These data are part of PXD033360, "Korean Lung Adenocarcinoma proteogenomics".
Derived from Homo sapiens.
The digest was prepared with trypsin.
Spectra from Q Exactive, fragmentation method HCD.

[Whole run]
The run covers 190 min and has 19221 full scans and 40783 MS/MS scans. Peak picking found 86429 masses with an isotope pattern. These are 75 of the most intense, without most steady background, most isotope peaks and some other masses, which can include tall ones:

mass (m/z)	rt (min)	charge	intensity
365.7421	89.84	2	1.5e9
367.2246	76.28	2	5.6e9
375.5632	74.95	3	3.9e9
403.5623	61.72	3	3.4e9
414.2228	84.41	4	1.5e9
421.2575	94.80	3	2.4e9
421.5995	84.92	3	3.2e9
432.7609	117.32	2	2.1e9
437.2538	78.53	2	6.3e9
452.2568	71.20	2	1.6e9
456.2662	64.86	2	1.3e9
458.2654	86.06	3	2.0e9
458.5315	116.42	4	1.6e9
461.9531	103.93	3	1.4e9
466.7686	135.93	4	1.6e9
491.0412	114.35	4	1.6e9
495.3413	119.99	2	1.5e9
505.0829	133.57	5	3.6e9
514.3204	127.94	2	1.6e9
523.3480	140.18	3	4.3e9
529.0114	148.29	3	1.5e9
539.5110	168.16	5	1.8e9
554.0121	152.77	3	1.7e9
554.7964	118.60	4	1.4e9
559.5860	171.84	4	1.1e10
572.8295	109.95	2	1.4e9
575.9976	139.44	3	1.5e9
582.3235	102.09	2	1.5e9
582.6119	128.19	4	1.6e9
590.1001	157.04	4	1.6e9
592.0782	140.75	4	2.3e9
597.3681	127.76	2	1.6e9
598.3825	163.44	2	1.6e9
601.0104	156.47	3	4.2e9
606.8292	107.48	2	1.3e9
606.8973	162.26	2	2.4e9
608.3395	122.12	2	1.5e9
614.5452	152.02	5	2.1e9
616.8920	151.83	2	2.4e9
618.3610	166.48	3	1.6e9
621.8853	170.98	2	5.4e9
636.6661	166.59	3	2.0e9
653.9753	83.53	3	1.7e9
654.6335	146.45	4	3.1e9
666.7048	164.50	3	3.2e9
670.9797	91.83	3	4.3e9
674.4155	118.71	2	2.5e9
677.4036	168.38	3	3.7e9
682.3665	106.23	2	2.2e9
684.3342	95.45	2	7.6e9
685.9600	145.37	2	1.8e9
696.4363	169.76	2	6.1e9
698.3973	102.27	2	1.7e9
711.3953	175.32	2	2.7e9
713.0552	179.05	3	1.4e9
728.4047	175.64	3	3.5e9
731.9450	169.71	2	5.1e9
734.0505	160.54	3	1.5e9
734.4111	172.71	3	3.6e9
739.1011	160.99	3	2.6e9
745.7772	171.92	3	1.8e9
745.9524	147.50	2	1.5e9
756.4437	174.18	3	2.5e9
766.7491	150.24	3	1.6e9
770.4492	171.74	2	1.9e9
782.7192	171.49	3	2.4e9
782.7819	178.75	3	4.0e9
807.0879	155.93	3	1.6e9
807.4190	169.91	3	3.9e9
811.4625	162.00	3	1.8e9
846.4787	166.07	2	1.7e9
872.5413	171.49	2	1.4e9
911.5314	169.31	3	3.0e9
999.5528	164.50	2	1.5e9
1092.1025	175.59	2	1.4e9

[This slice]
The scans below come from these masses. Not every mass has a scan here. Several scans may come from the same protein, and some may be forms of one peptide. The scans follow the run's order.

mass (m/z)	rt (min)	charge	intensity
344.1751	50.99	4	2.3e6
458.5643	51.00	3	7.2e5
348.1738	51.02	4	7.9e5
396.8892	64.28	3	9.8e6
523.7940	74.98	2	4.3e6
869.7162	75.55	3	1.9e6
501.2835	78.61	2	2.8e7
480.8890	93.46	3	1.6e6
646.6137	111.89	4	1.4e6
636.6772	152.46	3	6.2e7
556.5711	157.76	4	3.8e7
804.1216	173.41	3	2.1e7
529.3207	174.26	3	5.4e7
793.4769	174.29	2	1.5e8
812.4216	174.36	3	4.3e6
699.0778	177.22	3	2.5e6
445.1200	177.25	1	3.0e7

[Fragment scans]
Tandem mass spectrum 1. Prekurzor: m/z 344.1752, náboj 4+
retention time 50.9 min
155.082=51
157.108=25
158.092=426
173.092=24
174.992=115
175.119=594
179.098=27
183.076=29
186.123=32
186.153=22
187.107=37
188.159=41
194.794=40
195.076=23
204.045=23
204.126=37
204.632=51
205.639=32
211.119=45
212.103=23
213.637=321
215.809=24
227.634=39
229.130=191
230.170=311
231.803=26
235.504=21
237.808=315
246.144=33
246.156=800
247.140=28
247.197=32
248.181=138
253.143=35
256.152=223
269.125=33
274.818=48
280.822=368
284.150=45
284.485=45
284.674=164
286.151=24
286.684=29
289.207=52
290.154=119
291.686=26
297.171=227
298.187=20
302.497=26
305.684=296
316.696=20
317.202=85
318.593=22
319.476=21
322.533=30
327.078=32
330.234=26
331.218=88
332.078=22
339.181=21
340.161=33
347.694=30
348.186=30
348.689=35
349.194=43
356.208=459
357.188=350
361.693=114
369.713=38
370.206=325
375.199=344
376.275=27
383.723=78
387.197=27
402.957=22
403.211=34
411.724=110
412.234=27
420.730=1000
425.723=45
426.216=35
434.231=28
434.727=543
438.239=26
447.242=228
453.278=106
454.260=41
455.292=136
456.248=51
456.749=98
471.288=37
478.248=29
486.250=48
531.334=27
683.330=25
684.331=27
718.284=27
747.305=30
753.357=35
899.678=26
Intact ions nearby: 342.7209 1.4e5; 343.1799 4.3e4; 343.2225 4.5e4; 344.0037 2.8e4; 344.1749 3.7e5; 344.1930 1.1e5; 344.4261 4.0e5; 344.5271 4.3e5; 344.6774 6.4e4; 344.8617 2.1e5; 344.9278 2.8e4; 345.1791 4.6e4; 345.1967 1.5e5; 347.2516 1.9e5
Shortlist: {"(+229.16)-SHREEMEAR": "almost certain, 99%"}
Fragment ions: 175.119 (y1), 246.156 (y2), 375.199 (y3), 317.202 (b1), 454.260 (b2), 227.634 (b2^2), 305.684 (b3^2), 204.126 (b3^3), 370.206 (b4^2), 247.140 (b4^3), 434.727 (b5^2), 290.154 (b5^3), 157.108 (y1-H2O), 158.092 (y1-NH3), 229.130 (y2-NH3), 357.188 (y3-H2O), 179.098 (y3-H2O^2), 747.305 (y6-NH3), 297.171 (b3-NH3^2), 361.693 (b4-NH3^2), 425.723 (b5-H2O^2), 426.216 (b5-NH3^2), 289.207 (a1), 286.151 (int RE), 230.170 (tag ion)

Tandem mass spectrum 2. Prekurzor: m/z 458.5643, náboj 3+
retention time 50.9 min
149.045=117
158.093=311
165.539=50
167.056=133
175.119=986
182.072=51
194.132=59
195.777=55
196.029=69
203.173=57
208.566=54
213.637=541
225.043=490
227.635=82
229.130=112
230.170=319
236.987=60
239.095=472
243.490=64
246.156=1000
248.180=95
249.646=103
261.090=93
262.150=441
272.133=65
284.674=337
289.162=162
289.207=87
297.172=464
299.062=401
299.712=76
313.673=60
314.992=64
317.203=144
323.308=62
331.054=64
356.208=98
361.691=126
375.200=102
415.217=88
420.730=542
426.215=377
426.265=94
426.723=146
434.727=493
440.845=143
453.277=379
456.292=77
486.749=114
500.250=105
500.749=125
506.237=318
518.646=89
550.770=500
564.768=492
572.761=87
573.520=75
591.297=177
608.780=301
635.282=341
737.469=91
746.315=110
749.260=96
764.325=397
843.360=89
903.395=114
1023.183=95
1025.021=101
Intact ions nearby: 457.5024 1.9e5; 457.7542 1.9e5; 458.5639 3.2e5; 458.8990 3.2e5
The same neutral mass as scan 1, in a different charge state and at about the same time. Shared peaks include that scan's b1, b2^2, b5^2, y1, y2 and y3.
Shortlist: {"(+229.16)-SHREEMEAR": "almost certain, 99%"}
Fragment ions: 175.119 (y1), 246.156 (y2), 375.200 (y3), 506.237 (y4), 635.282 (y5), 764.325 (y6), 317.203 (b1), 227.635 (b2^2), 434.727 (b5^2), 500.250 (b6^2), 564.768 (b7^2), 158.093 (y1-NH3), 229.130 (y2-NH3), 746.315 (y6-H2O), 903.395 (y7-NH3), 297.172 (b3-NH3^2), 361.691 (b4-NH3^2), 426.215 (b5-NH3^2), 289.207 (a1), 426.265 (a2), 261.090 (int EM), 230.170 (tag ion), 500.749 (b6^2 M+1)

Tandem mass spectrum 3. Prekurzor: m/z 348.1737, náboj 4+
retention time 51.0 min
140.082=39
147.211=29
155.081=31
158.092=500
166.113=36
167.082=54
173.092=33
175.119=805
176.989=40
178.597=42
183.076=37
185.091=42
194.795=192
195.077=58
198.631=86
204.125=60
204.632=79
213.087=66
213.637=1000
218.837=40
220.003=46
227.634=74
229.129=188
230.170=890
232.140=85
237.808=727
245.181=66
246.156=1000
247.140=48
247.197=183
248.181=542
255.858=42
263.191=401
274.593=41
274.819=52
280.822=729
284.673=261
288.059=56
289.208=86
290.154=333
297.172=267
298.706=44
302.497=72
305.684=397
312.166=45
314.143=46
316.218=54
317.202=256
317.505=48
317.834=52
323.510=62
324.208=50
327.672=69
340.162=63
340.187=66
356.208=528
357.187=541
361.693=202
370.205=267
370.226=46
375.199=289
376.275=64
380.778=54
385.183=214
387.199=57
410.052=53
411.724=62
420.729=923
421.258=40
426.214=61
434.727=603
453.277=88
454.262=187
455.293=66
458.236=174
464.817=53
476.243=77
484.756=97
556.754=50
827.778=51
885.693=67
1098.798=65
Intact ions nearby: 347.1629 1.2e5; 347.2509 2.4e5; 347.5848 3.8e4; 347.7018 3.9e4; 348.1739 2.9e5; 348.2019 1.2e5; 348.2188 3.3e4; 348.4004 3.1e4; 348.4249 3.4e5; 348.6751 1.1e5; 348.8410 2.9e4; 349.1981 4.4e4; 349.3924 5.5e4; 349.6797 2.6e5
Compared with scan 1, the neutral mass is about 15.99 Da heavier. Recurring here: that scan's b3^3, b4^2, b4^3, b5^2, b5^3, y1, y2 and y3.
Shortlist: {"(+229.16)-SHREEM(+15.99)EAR": "almost certain, 99%"}
Fragment ions: 175.119 (y1), 246.156 (y2), 375.199 (y3), 317.202 (b1), 454.262 (b2), 227.634 (b2^2), 305.684 (b3^2), 204.125 (b3^3), 370.205 (b4^2), 247.140 (b4^3), 434.727 (b5^2), 290.154 (b5^3), 158.092 (y1-NH3), 229.129 (y2-NH3), 357.187 (y3-H2O), 458.236 (y4-CH4SO), 297.172 (b3-NH3^2), 361.693 (b4-NH3^2), 426.214 (b5-NH3^2), 289.208 (a1), 230.170 (tag ion)

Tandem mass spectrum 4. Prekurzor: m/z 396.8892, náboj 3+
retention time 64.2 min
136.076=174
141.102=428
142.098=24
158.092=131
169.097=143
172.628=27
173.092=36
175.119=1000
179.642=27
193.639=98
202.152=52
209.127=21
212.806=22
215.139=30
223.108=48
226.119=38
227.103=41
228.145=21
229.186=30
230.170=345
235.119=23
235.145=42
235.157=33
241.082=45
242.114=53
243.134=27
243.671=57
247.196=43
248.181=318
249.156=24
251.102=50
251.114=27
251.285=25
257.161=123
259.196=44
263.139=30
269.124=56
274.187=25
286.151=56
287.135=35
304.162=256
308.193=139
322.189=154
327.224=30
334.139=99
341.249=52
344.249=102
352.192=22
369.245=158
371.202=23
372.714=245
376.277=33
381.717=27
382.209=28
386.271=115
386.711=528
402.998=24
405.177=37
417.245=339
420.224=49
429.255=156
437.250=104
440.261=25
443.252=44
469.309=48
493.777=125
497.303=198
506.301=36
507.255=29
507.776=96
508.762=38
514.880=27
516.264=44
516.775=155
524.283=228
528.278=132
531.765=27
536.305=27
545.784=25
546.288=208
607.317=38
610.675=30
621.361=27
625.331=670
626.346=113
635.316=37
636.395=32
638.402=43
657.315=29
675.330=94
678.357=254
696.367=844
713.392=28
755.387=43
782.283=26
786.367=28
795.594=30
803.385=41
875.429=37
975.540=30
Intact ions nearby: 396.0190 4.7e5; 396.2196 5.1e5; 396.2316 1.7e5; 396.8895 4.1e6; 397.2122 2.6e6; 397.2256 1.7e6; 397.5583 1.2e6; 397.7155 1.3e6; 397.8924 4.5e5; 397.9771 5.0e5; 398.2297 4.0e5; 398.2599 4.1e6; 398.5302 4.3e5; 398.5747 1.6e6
Shortlist: {"(+229.16)-RQEEIER": "more likely than not, 70%", "(+229.16)-RQEELER": "less likely, 25%"}
Fragment ions for the leading candidate: 175.119 (y1), 304.162 (y2), 417.245 (y3), 209.127 (y3^2), 546.288 (y4), 675.330 (y5), 803.385 (y6), 386.271 (b1), 193.639 (b1^2), 322.189 (b3^2), 386.711 (b4^2), 443.252 (b5^2), 507.776 (b6^2), 158.092 (y1-NH3), 286.151 (y2-H2O), 287.135 (y2-NH3), 528.278 (y4-H2O), 657.315 (y5-H2O), 786.367 (y6-NH3), 497.303 (b2-NH3), 249.156 (b2-NH3^2), 626.346 (b3-NH3), 755.387 (b4-NH3), 230.170 (tag ion)

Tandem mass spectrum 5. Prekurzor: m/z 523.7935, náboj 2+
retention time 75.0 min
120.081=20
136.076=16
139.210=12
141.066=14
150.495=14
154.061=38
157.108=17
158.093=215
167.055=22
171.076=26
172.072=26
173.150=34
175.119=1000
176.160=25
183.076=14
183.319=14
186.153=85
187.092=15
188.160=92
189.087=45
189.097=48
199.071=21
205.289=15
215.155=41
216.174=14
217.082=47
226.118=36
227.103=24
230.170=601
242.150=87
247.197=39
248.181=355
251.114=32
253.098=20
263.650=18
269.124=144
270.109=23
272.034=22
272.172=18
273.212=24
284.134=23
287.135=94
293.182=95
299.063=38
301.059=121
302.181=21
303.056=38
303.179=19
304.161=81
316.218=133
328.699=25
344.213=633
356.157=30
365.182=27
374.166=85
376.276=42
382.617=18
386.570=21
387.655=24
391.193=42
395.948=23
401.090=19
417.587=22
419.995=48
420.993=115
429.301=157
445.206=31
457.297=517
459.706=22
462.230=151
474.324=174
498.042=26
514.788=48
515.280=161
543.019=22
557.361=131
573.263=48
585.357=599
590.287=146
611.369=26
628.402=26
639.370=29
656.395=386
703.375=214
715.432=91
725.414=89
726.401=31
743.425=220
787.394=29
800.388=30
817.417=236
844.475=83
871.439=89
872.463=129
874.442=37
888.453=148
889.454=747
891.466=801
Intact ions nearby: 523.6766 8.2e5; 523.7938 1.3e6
Shortlist: {"(+229.16)-NIQASER": "almost certain, 99%"}
Fragment ions: 175.119 (y1), 304.161 (y2), 391.193 (y3), 462.230 (y4), 590.287 (y5), 703.375 (y6), 344.213 (b1), 457.297 (b2), 585.357 (b3), 656.395 (b4), 743.425 (b5), 872.463 (b6), 157.108 (y1-H2O), 158.093 (y1-NH3), 287.135 (y2-NH3), 374.166 (y3-NH3), 445.206 (y4-NH3), 573.263 (y5-NH3), 639.370 (b4-NH3), 725.414 (b5-H2O), 726.401 (b5-NH3), 316.218 (a1), 429.301 (a2), 557.361 (a3), 628.402 (a4), 715.432 (a5), 844.475 (a6), 514.788 (precursor-H2O^2), 515.280 (precursor-NH3^2), 189.087 (int SE-CO), 199.071 (int SE-H2O), 217.082 (int SE), 242.150 (int IQ), 230.170 (tag ion)

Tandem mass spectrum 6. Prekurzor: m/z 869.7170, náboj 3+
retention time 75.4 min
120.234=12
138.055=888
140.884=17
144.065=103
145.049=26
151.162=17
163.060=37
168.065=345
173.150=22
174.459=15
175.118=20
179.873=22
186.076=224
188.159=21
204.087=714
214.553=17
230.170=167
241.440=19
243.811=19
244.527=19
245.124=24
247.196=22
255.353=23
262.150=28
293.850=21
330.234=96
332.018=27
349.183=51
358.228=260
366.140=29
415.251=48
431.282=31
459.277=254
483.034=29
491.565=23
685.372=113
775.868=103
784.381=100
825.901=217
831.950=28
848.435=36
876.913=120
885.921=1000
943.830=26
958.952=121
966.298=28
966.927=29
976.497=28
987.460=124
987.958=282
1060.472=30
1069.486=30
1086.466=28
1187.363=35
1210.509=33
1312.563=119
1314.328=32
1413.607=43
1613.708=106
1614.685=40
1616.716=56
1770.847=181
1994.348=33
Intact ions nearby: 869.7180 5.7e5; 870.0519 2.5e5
Shortlist: {"(+229.16)-QTPEYQN(+1038.38)ESSR at M+1": "highly likely, 90%"}
Fragment ions: 175.118 (y1), 262.150 (y2), 349.183 (y3), 358.228 (b1), 459.277 (b2), 685.372 (b4), 848.435 (b5), 976.497 (b6), 245.124 (y2-NH3), 330.234 (a1), 431.282 (a2), 138.055 (HexNAc fragment), 144.065 (HexNAc fragment), 168.065 (HexNAc-2H2O), 186.076 (HexNAc-H2O), 204.087 (HexNAc), 366.140 (HexHexNAc), 784.381 (Y0^2), 885.921 (Y1^2), 958.952 (Y1+Fuc^2), 987.460 (Y2^2), 1770.847 (Y1), 230.170 (tag ion), 987.958 (Y2^2 M+1)

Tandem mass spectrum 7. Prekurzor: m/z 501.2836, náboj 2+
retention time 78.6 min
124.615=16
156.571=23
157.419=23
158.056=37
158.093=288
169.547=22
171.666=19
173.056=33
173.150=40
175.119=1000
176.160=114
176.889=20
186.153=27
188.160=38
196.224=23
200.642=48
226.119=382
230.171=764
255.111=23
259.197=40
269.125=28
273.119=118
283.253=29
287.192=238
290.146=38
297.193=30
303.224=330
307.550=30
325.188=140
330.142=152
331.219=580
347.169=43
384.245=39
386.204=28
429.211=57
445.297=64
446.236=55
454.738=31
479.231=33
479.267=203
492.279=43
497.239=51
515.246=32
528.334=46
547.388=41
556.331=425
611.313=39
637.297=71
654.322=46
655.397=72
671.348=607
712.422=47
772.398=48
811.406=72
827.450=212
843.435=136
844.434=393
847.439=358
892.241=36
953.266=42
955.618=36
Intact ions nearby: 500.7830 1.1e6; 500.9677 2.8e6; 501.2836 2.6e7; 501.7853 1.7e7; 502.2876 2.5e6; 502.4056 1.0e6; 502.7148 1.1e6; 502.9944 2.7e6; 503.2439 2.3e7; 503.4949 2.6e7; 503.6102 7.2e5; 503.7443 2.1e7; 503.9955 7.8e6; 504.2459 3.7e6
Shortlist: {"(+229.16)-TPQVGDR": "almost certain, 98%"}
Fragment ions: 175.119 (y1), 290.146 (y2), 347.169 (y3), 446.236 (y4), 671.348 (y6), 331.219 (b1), 556.331 (b3), 655.397 (b4), 712.422 (b5), 827.450 (b6), 158.093 (y1-NH3), 273.119 (y2-NH3), 330.142 (y3-NH3), 429.211 (y4-NH3), 654.322 (y6-NH3), 303.224 (a1), 528.334 (a3), 492.279 (precursor-H2O^2), 173.056 (int GD), 226.119 (int PQ), 325.188 (int PQV), 497.239 (int PQVGD), 230.171 (tag ion)

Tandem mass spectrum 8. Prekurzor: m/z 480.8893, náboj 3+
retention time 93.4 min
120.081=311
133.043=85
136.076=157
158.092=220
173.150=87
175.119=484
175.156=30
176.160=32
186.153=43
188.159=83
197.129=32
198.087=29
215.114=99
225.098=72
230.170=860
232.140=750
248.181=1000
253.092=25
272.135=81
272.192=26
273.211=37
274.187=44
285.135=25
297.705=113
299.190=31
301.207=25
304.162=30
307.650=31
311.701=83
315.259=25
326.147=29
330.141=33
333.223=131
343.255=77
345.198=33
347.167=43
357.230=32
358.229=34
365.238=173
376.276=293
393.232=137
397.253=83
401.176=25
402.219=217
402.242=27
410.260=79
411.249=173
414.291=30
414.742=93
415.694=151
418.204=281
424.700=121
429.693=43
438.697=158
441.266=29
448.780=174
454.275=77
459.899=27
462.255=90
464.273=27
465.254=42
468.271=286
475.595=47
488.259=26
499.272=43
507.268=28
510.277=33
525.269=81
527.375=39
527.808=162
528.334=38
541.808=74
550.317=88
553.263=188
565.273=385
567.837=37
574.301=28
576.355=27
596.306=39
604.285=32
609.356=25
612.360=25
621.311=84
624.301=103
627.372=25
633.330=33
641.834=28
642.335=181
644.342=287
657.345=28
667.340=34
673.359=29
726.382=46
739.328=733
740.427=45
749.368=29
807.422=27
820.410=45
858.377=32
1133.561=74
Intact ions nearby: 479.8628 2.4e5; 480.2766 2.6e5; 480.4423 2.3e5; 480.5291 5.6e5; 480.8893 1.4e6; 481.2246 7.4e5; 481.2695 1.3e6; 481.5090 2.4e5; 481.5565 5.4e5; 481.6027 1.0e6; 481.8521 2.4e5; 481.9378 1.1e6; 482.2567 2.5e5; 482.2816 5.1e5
Shortlist: {"(+229.16)-YC(+57.02)ADHFADGR": "almost certain, 99%"}
Fragment ions: 175.119 (y1), 232.140 (y2), 347.167 (y3), 418.204 (y4), 565.273 (y5), 393.232 (b1), 553.263 (b2), 624.301 (b3), 739.328 (b4), 438.697 (b5^2), 158.092 (y1-NH3), 215.114 (y2-NH3), 330.141 (y3-NH3), 401.176 (y4-NH3), 858.377 (b5-H2O), 429.693 (b5-H2O^2), 365.238 (a1), 525.269 (a2), 596.306 (a3), 120.081 (immonium F), 133.043 (immonium C(cam)), 136.076 (immonium Y), 230.170 (tag ion)

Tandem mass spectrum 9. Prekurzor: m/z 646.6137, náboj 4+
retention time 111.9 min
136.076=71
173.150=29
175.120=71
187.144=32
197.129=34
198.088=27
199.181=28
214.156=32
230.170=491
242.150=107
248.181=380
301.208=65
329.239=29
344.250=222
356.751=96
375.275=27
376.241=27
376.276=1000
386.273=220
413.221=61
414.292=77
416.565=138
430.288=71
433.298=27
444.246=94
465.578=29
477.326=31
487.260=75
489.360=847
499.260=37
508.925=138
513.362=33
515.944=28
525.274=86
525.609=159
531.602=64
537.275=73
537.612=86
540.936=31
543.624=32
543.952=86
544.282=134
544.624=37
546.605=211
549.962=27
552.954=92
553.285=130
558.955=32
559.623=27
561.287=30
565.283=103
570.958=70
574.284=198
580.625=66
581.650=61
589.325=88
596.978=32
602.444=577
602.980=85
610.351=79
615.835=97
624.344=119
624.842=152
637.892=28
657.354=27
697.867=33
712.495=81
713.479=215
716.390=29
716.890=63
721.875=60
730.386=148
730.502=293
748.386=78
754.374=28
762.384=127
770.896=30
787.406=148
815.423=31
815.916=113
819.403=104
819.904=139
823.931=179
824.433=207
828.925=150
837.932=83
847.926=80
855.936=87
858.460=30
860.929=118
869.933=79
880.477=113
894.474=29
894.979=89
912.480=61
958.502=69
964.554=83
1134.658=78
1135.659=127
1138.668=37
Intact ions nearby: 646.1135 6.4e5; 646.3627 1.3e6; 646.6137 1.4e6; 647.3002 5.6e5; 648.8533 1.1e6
Shortlist: {"(+229.16)-RPPGRPGGGGEM(+15.99)ENTLQLIK(+229.16) at M+2": "more likely than not, 80%", "(+229.16)-RPPGRP(+15.99)GGGGEMENTLQLIK(+229.16) at M+2": "less likely, 10%", "(+229.16)-RPP(+15.99)GRPGGGGEMENTLQLIK(+229.16) at M+2": "less likely, 10%"}
Fragment ions for the leading candidate: 376.276 (y1), 489.360 (y2), 602.444 (y3), 730.502 (y4), 894.979 (y15^2), 386.273 (b1), 624.344 (b11^2), 416.565 (b11^3), 697.867 (b12^2), 465.578 (b12^3), 762.384 (b13^2), 819.403 (b14^2), 546.605 (b14^3), 869.933 (b15^2), 712.495 (y4-H2O), 713.479 (y4-NH3), 837.932 (y14-NH3^2), 615.835 (b11-NH3^2), 860.929 (b15-H2O^2), 230.170 (tag ion), 624.842 (b11^2 M+1), 819.904 (b14^2 M+1)

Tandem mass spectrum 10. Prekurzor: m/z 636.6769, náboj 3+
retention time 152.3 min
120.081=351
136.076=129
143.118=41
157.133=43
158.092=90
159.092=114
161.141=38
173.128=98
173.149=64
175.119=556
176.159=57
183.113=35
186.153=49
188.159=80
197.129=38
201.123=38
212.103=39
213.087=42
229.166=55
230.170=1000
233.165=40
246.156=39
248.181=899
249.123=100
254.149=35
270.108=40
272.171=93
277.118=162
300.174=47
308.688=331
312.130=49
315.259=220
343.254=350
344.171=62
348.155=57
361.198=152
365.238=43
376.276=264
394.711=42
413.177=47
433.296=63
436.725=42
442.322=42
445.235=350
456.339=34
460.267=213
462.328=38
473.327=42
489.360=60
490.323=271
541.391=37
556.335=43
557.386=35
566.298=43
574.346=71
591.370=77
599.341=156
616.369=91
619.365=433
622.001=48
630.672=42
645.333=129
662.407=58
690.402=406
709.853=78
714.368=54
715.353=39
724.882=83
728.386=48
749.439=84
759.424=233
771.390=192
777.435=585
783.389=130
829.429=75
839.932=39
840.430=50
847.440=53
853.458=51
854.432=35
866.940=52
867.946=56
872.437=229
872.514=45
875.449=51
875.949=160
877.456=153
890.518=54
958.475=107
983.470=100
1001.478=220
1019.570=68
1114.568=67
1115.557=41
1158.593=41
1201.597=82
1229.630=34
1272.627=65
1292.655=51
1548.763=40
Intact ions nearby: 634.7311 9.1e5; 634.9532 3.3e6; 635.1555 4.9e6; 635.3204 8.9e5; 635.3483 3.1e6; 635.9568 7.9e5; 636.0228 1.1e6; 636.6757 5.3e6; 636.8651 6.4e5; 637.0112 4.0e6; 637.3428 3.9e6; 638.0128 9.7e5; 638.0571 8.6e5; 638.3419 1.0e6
Shortlist: {"(+229.16)-LFEASIETGDRVWR": "almost certain, 99%"}
Fragment ions: 175.119 (y1), 361.198 (y2), 460.267 (y3), 616.369 (y4), 308.688 (y4^2), 394.711 (y6^2), 445.235 (y7^2), 566.298 (y9^2), 645.333 (y11^2), 709.853 (y12^2), 783.389 (y13^2), 343.254 (b1), 490.323 (b2), 619.365 (b3), 690.402 (b4), 777.435 (b5), 890.518 (b6), 1019.570 (b7), 1292.655 (b10), 724.882 (b11^2), 158.092 (y1-NH3), 344.171 (y2-NH3), 599.341 (y4-NH3), 300.174 (y4-NH3^2), 714.368 (y5-NH3), 771.390 (y6-NH3), 872.437 (y7-NH3), 436.725 (y7-NH3^2), 1001.478 (y8-NH3), 1114.568 (y9-NH3), 1201.597 (y10-NH3), 1272.627 (y11-NH3), 759.424 (b5-H2O), 872.514 (b6-H2O), 315.259 (a1), 462.328 (a2), 591.370 (a3), 662.407 (a4), 749.439 (a5), 630.672 (precursor-H2O^3), 173.128 (int SI-CO), 183.113 (int SI-H2O), 201.123 (int SI), 249.123 (int FE-CO), 277.118 (int FE), 348.155 (int FEA), 120.081 (immonium F), 159.092 (immonium W), 230.170 (tag ion)

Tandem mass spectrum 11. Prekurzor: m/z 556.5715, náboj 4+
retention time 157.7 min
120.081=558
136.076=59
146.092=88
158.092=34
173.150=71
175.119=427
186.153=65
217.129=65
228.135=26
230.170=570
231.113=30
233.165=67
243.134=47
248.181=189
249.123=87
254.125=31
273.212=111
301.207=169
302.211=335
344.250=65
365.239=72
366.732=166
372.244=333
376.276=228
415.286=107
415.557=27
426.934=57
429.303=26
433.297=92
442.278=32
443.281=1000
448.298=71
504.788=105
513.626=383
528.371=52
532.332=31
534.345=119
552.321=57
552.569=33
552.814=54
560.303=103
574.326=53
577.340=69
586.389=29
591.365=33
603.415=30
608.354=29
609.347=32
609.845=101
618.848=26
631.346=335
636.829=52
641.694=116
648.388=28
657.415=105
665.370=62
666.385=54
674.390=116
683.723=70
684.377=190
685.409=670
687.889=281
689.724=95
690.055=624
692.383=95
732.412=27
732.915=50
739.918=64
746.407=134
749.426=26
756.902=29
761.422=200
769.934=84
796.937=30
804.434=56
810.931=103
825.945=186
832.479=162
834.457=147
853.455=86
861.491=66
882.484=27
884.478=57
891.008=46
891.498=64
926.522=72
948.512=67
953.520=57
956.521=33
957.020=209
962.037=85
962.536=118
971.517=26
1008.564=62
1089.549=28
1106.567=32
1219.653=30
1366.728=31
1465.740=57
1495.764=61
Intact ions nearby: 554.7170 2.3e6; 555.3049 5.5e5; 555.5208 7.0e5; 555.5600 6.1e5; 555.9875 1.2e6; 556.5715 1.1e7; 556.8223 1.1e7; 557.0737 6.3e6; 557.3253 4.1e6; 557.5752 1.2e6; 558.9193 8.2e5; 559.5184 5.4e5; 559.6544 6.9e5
Shortlist: {"(+229.16)-AAALEFLNRFEEAK(+229.16)R": "almost certain, 99%"}
Fragment ions: 175.119 (y1), 603.415 (y3), 302.211 (y3^2), 366.732 (y4^2), 1008.564 (y6), 504.788 (y6^2), 769.934 (y10^2), 513.626 (y10^3), 834.457 (y11^2), 891.008 (y12^2), 926.522 (y13^2), 962.037 (y14^2), 641.694 (y14^3), 301.207 (b1), 372.244 (b2), 443.281 (b3), 685.409 (b5), 832.479 (b6), 608.354 (b9^2), 746.407 (b11^2), 810.931 (b12^2), 683.723 (b14^3), 158.092 (y1-NH3), 586.389 (y3-NH3), 574.326 (y7-NH3^2), 631.346 (y8-NH3^2), 687.889 (y9-NH3^2), 761.422 (y10-NH3^2), 825.945 (y11-NH3^2), 882.484 (y12-NH3^2), 953.520 (y14-NH3^2), 273.212 (a1), 344.250 (a2), 415.286 (a3), 657.415 (a5), 552.321 (precursor-NH3^4), 228.135 (int LN), 243.134 (int LE), 429.303 (int AK(+229.16)), 120.081 (immonium F), 230.170 (tag ion), 552.569 (precursor-NH3^4 M+1), 962.536 (y14^2 M+1)

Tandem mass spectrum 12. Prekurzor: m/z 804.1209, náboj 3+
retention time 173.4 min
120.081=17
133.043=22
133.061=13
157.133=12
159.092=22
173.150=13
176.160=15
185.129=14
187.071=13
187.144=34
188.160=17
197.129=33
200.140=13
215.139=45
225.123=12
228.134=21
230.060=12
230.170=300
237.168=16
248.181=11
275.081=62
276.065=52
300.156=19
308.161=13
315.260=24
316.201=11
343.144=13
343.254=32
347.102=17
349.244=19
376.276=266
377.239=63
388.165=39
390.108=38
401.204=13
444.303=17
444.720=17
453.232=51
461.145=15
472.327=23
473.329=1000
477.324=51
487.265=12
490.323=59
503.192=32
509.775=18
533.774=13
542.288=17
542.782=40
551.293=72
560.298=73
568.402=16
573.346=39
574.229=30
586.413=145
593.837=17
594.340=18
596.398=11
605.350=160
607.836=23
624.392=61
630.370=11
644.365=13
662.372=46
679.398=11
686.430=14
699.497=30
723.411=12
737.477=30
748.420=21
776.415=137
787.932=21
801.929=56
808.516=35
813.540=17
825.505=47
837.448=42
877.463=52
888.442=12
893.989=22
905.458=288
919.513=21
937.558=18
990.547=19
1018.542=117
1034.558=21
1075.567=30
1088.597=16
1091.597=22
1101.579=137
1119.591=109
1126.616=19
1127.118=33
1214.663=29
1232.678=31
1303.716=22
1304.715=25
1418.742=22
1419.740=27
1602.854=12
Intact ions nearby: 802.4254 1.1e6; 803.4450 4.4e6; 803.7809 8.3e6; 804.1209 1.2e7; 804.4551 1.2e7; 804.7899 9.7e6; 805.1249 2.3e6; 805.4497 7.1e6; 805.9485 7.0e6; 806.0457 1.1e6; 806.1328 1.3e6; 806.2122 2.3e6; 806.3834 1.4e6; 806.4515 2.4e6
Shortlist: {"(+229.16)-ITELRPFNSWEALFTK(+229.16)": "almost certain, 99%"}
Fragment ions: 376.276 (y1), 477.324 (y2), 624.392 (y3), 737.477 (y4), 808.516 (y5), 937.558 (y6), 919.513 (y13^2), 1034.558 (y15^2), 343.254 (b1), 444.303 (b2), 573.346 (b3), 686.430 (b4), 644.365 (b9^2), 1602.854 (b11), 801.929 (b11^2), 837.448 (b12^2), 893.989 (b13^2), 825.505 (b5-NH3), 315.260 (a1), 120.081 (immonium F), 159.092 (immonium W), 230.170 (tag ion)

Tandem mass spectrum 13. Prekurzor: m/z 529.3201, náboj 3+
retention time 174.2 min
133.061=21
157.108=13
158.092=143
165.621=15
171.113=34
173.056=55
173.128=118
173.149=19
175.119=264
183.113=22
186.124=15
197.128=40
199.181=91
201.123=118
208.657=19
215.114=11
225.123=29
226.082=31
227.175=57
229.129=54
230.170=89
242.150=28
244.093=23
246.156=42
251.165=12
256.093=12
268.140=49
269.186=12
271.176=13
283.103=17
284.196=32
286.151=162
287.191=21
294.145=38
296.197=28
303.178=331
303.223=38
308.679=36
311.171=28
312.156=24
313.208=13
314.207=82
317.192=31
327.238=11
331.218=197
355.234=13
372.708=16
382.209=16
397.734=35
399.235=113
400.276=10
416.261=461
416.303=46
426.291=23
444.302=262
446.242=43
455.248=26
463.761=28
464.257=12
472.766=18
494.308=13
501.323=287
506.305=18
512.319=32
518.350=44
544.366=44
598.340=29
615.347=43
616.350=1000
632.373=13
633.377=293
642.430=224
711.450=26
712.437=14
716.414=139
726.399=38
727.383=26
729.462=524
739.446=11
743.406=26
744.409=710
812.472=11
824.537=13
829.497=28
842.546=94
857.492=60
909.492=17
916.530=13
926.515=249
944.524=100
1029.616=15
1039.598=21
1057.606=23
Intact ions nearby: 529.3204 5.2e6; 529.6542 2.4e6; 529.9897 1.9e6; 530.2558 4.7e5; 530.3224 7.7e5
Shortlist: {"(+229.16)-TLGDQLSLLLGAR": "almost certain, 99%"}
Fragment ions: 175.119 (y1), 246.156 (y2), 303.178 (y3), 416.261 (y4), 642.430 (y6), 729.462 (y7), 842.546 (y8), 331.218 (b1), 444.302 (b2), 501.323 (b3), 616.350 (b4), 744.409 (b5), 857.492 (b6), 944.524 (b7), 1057.606 (b8), 157.108 (y1-H2O), 158.092 (y1-NH3), 229.129 (y2-NH3), 286.151 (y3-NH3), 399.235 (y4-NH3), 512.319 (y5-NH3), 313.208 (y6-NH3^2), 711.450 (y7-H2O), 712.437 (y7-NH3), 824.537 (y8-H2O), 426.291 (b2-H2O), 598.340 (b4-H2O), 726.399 (b5-H2O), 727.383 (b5-NH3), 926.515 (b7-H2O), 1039.598 (b8-H2O), 303.223 (a1), 416.303 (a2), 716.414 (a5), 829.497 (a6), 916.530 (a7), 1029.616 (a8), 171.113 (int LG), 173.056 (int GD), 173.128 (int LS-CO), 183.113 (int LS-H2O), 199.181 (int LL-CO), 201.123 (int LS), 227.175 (int LL), 242.150 (int QL), 244.093 (int DQ), 284.196 (int LLG), 296.197 (int LSL-H2O), 314.207 (int LSL), 355.234 (int LLGA), 230.170 (tag ion)

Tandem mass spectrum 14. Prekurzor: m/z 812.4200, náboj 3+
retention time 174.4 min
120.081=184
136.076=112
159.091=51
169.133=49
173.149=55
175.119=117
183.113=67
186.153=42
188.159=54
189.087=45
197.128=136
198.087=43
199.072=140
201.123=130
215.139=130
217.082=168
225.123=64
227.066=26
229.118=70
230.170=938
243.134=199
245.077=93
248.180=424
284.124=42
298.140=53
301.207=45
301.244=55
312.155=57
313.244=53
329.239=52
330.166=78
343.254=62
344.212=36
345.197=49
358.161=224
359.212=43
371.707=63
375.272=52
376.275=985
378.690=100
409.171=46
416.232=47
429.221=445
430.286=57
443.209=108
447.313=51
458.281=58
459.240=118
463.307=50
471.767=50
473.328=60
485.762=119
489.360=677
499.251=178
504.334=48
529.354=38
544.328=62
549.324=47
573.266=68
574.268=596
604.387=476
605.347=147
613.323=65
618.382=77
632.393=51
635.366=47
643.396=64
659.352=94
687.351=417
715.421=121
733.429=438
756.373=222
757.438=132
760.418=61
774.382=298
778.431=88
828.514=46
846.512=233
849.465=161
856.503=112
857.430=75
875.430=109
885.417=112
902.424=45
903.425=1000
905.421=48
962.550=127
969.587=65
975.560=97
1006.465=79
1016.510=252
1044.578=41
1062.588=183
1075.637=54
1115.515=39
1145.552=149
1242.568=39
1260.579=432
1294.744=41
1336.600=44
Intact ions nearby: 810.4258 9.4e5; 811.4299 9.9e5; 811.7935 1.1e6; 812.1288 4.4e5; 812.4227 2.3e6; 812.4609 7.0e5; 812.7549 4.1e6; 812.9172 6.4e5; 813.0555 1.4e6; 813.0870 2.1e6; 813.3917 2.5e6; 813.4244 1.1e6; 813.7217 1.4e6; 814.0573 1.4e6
Shortlist: {"(+229.16)-NDDISELEDLSELEDLK(+229.16)": "almost certain, 99%"}
Fragment ions: 376.275 (y1), 489.360 (y2), 604.387 (y3), 733.429 (y4), 846.512 (y5), 975.560 (y6), 1062.588 (y7), 344.212 (b1), 459.240 (b2), 574.268 (b3), 687.351 (b4), 774.382 (b5), 903.425 (b6), 1016.510 (b7), 1145.552 (b8), 1260.579 (b9), 715.421 (y4-H2O), 1044.578 (y7-H2O), 756.373 (b5-H2O), 885.417 (b6-H2O), 1242.568 (b9-H2O), 659.352 (a4), 875.430 (a6), 183.113 (int IS-H2O), 189.087 (int SE-CO), 199.072 (int SE-H2O), 201.123 (int IS), 215.139 (int EL-CO), 217.082 (int SE), 225.123 (int EL-H2O), 227.066 (int ED-H2O), 229.118 (int DI), 243.134 (int EL), 245.077 (int ED), 312.155 (int ISE-H2O), 330.166 (int ISE), 358.161 (int LED), 230.170 (tag ion)

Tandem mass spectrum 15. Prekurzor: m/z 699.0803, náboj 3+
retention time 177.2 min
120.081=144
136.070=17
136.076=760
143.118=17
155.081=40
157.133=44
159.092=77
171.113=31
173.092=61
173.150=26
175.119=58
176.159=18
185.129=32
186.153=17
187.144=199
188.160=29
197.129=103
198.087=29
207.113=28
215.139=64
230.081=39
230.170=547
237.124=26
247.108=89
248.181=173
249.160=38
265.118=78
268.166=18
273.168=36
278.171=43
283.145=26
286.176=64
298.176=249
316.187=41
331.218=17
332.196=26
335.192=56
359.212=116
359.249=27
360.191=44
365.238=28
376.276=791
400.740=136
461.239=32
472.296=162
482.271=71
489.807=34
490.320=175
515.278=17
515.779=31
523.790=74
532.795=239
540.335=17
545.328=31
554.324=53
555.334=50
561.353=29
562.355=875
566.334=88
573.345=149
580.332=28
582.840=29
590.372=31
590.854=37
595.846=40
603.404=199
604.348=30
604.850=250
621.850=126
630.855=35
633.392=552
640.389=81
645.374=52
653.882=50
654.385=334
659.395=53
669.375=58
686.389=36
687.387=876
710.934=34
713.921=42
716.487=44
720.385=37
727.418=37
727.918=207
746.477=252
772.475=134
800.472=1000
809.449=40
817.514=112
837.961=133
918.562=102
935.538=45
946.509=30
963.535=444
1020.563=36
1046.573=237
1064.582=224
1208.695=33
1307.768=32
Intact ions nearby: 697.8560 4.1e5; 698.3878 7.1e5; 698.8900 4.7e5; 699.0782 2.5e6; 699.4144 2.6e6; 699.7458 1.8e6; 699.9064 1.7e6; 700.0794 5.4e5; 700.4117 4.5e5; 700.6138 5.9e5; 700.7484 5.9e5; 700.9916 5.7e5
Shortlist: {"(+229.16)-EITNLYTITALAWK(+229.16)": "almost certain, 99%"}
Fragment ions: 376.276 (y1), 562.355 (y2), 633.392 (y3), 746.477 (y4), 817.514 (y5), 918.562 (y6), 359.212 (b1), 472.296 (b2), 573.345 (b3), 687.387 (b4), 800.472 (b5), 963.535 (b6), 1064.582 (b7), 359.249 (y1-NH3), 545.328 (y2-NH3), 273.168 (y2-NH3^2), 555.334 (b3-H2O), 669.375 (b4-H2O), 946.509 (b6-NH3), 1046.573 (b7-H2O), 331.218 (a1), 659.395 (a4), 772.475 (a5), 935.538 (a6), 155.081 (int TA-H2O), 157.133 (int AL-CO), 173.092 (int TA), 185.129 (int AL), 187.144 (int IT-CO), 197.129 (int IT-H2O), 215.139 (int IT), 237.124 (int YT-CO), 247.108 (int YT-H2O), 265.118 (int YT), 268.166 (int ITA-H2O), 286.176 (int ITA), 298.176 (int TIT-H2O), 316.187 (int TIT), 136.076 (immonium Y), 159.092 (immonium W), 230.170 (tag ion)

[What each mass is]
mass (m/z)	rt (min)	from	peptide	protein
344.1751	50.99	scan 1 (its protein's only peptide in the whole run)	(+229.16)-SHREEMEAR	CBFB (rests on one peptide)
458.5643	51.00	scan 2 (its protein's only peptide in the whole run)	(+229.16)-SHREEMEAR	CBFB (rests on one peptide)
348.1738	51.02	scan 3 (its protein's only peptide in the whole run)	(+229.16)-SHREEM(+15.99)EAR	CBFB (rests on one peptide)
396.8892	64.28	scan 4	(+229.16)-RQEEIER (I or L uncertain)	CCAR1 (or a close relative)
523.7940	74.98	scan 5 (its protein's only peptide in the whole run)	(+229.16)-NIQASER	NPR3 (rests on one peptide)
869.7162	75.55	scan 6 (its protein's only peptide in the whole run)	(+229.16)-QTPEYQN(+1038.38)ESSR at M+1	ACP2 (rests on one peptide)
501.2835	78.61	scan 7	(+229.16)-TPQVGDR	CCAR1
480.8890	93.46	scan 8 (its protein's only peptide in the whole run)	(+229.16)-YC(+57.02)ADHFADGR	NOTCH3 (rests on one peptide)
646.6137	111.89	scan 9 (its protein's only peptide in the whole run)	(+229.16)-RPPGRPGGGGEM(+15.99)ENTLQLIK(+229.16) at M+2 (site uncertain)	OLFML3 (rests on one peptide)
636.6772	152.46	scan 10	(+229.16)-LFEASIETGDRVWR	LAP3
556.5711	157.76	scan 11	(+229.16)-AAALEFLNRFEEAK(+229.16)R	STIP1
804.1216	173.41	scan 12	(+229.16)-ITELRPFNSWEALFTK(+229.16)	SMARCAD1
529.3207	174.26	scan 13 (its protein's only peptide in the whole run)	(+229.16)-TLGDQLSLLLGAR	MRC2 (rests on one peptide)
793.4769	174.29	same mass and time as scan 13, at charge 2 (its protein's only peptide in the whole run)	(+229.16)-TLGDQLSLLLGAR	MRC2 (rests on one peptide)
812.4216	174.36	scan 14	(+229.16)-NDDISELEDLSELEDLK(+229.16)	SMARCAD1
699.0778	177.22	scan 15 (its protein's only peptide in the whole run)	(+229.16)-EITNLYTITALAWK(+229.16)	IFT172 (rests on one peptide)
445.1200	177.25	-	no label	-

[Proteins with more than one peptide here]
- Scans 4 and 7: 2 peptides of Cell division cycle and apoptosis regulator protein 1 (CCAR1, Q8IX12). These scans cover residues 179-185 and 708-714 of its 1150 residues. 1 of the peptides could also come from a close relative.
- Scans 12 and 14: 2 peptides of SWI/SNF-related matrix-associated actin-dependent regulator of chromatin subfamily A containing DEAD/H box 1 (SMARCAD1, Q9H4L7). These scans cover residues 142-158 and 415-430 of its 1026 residues.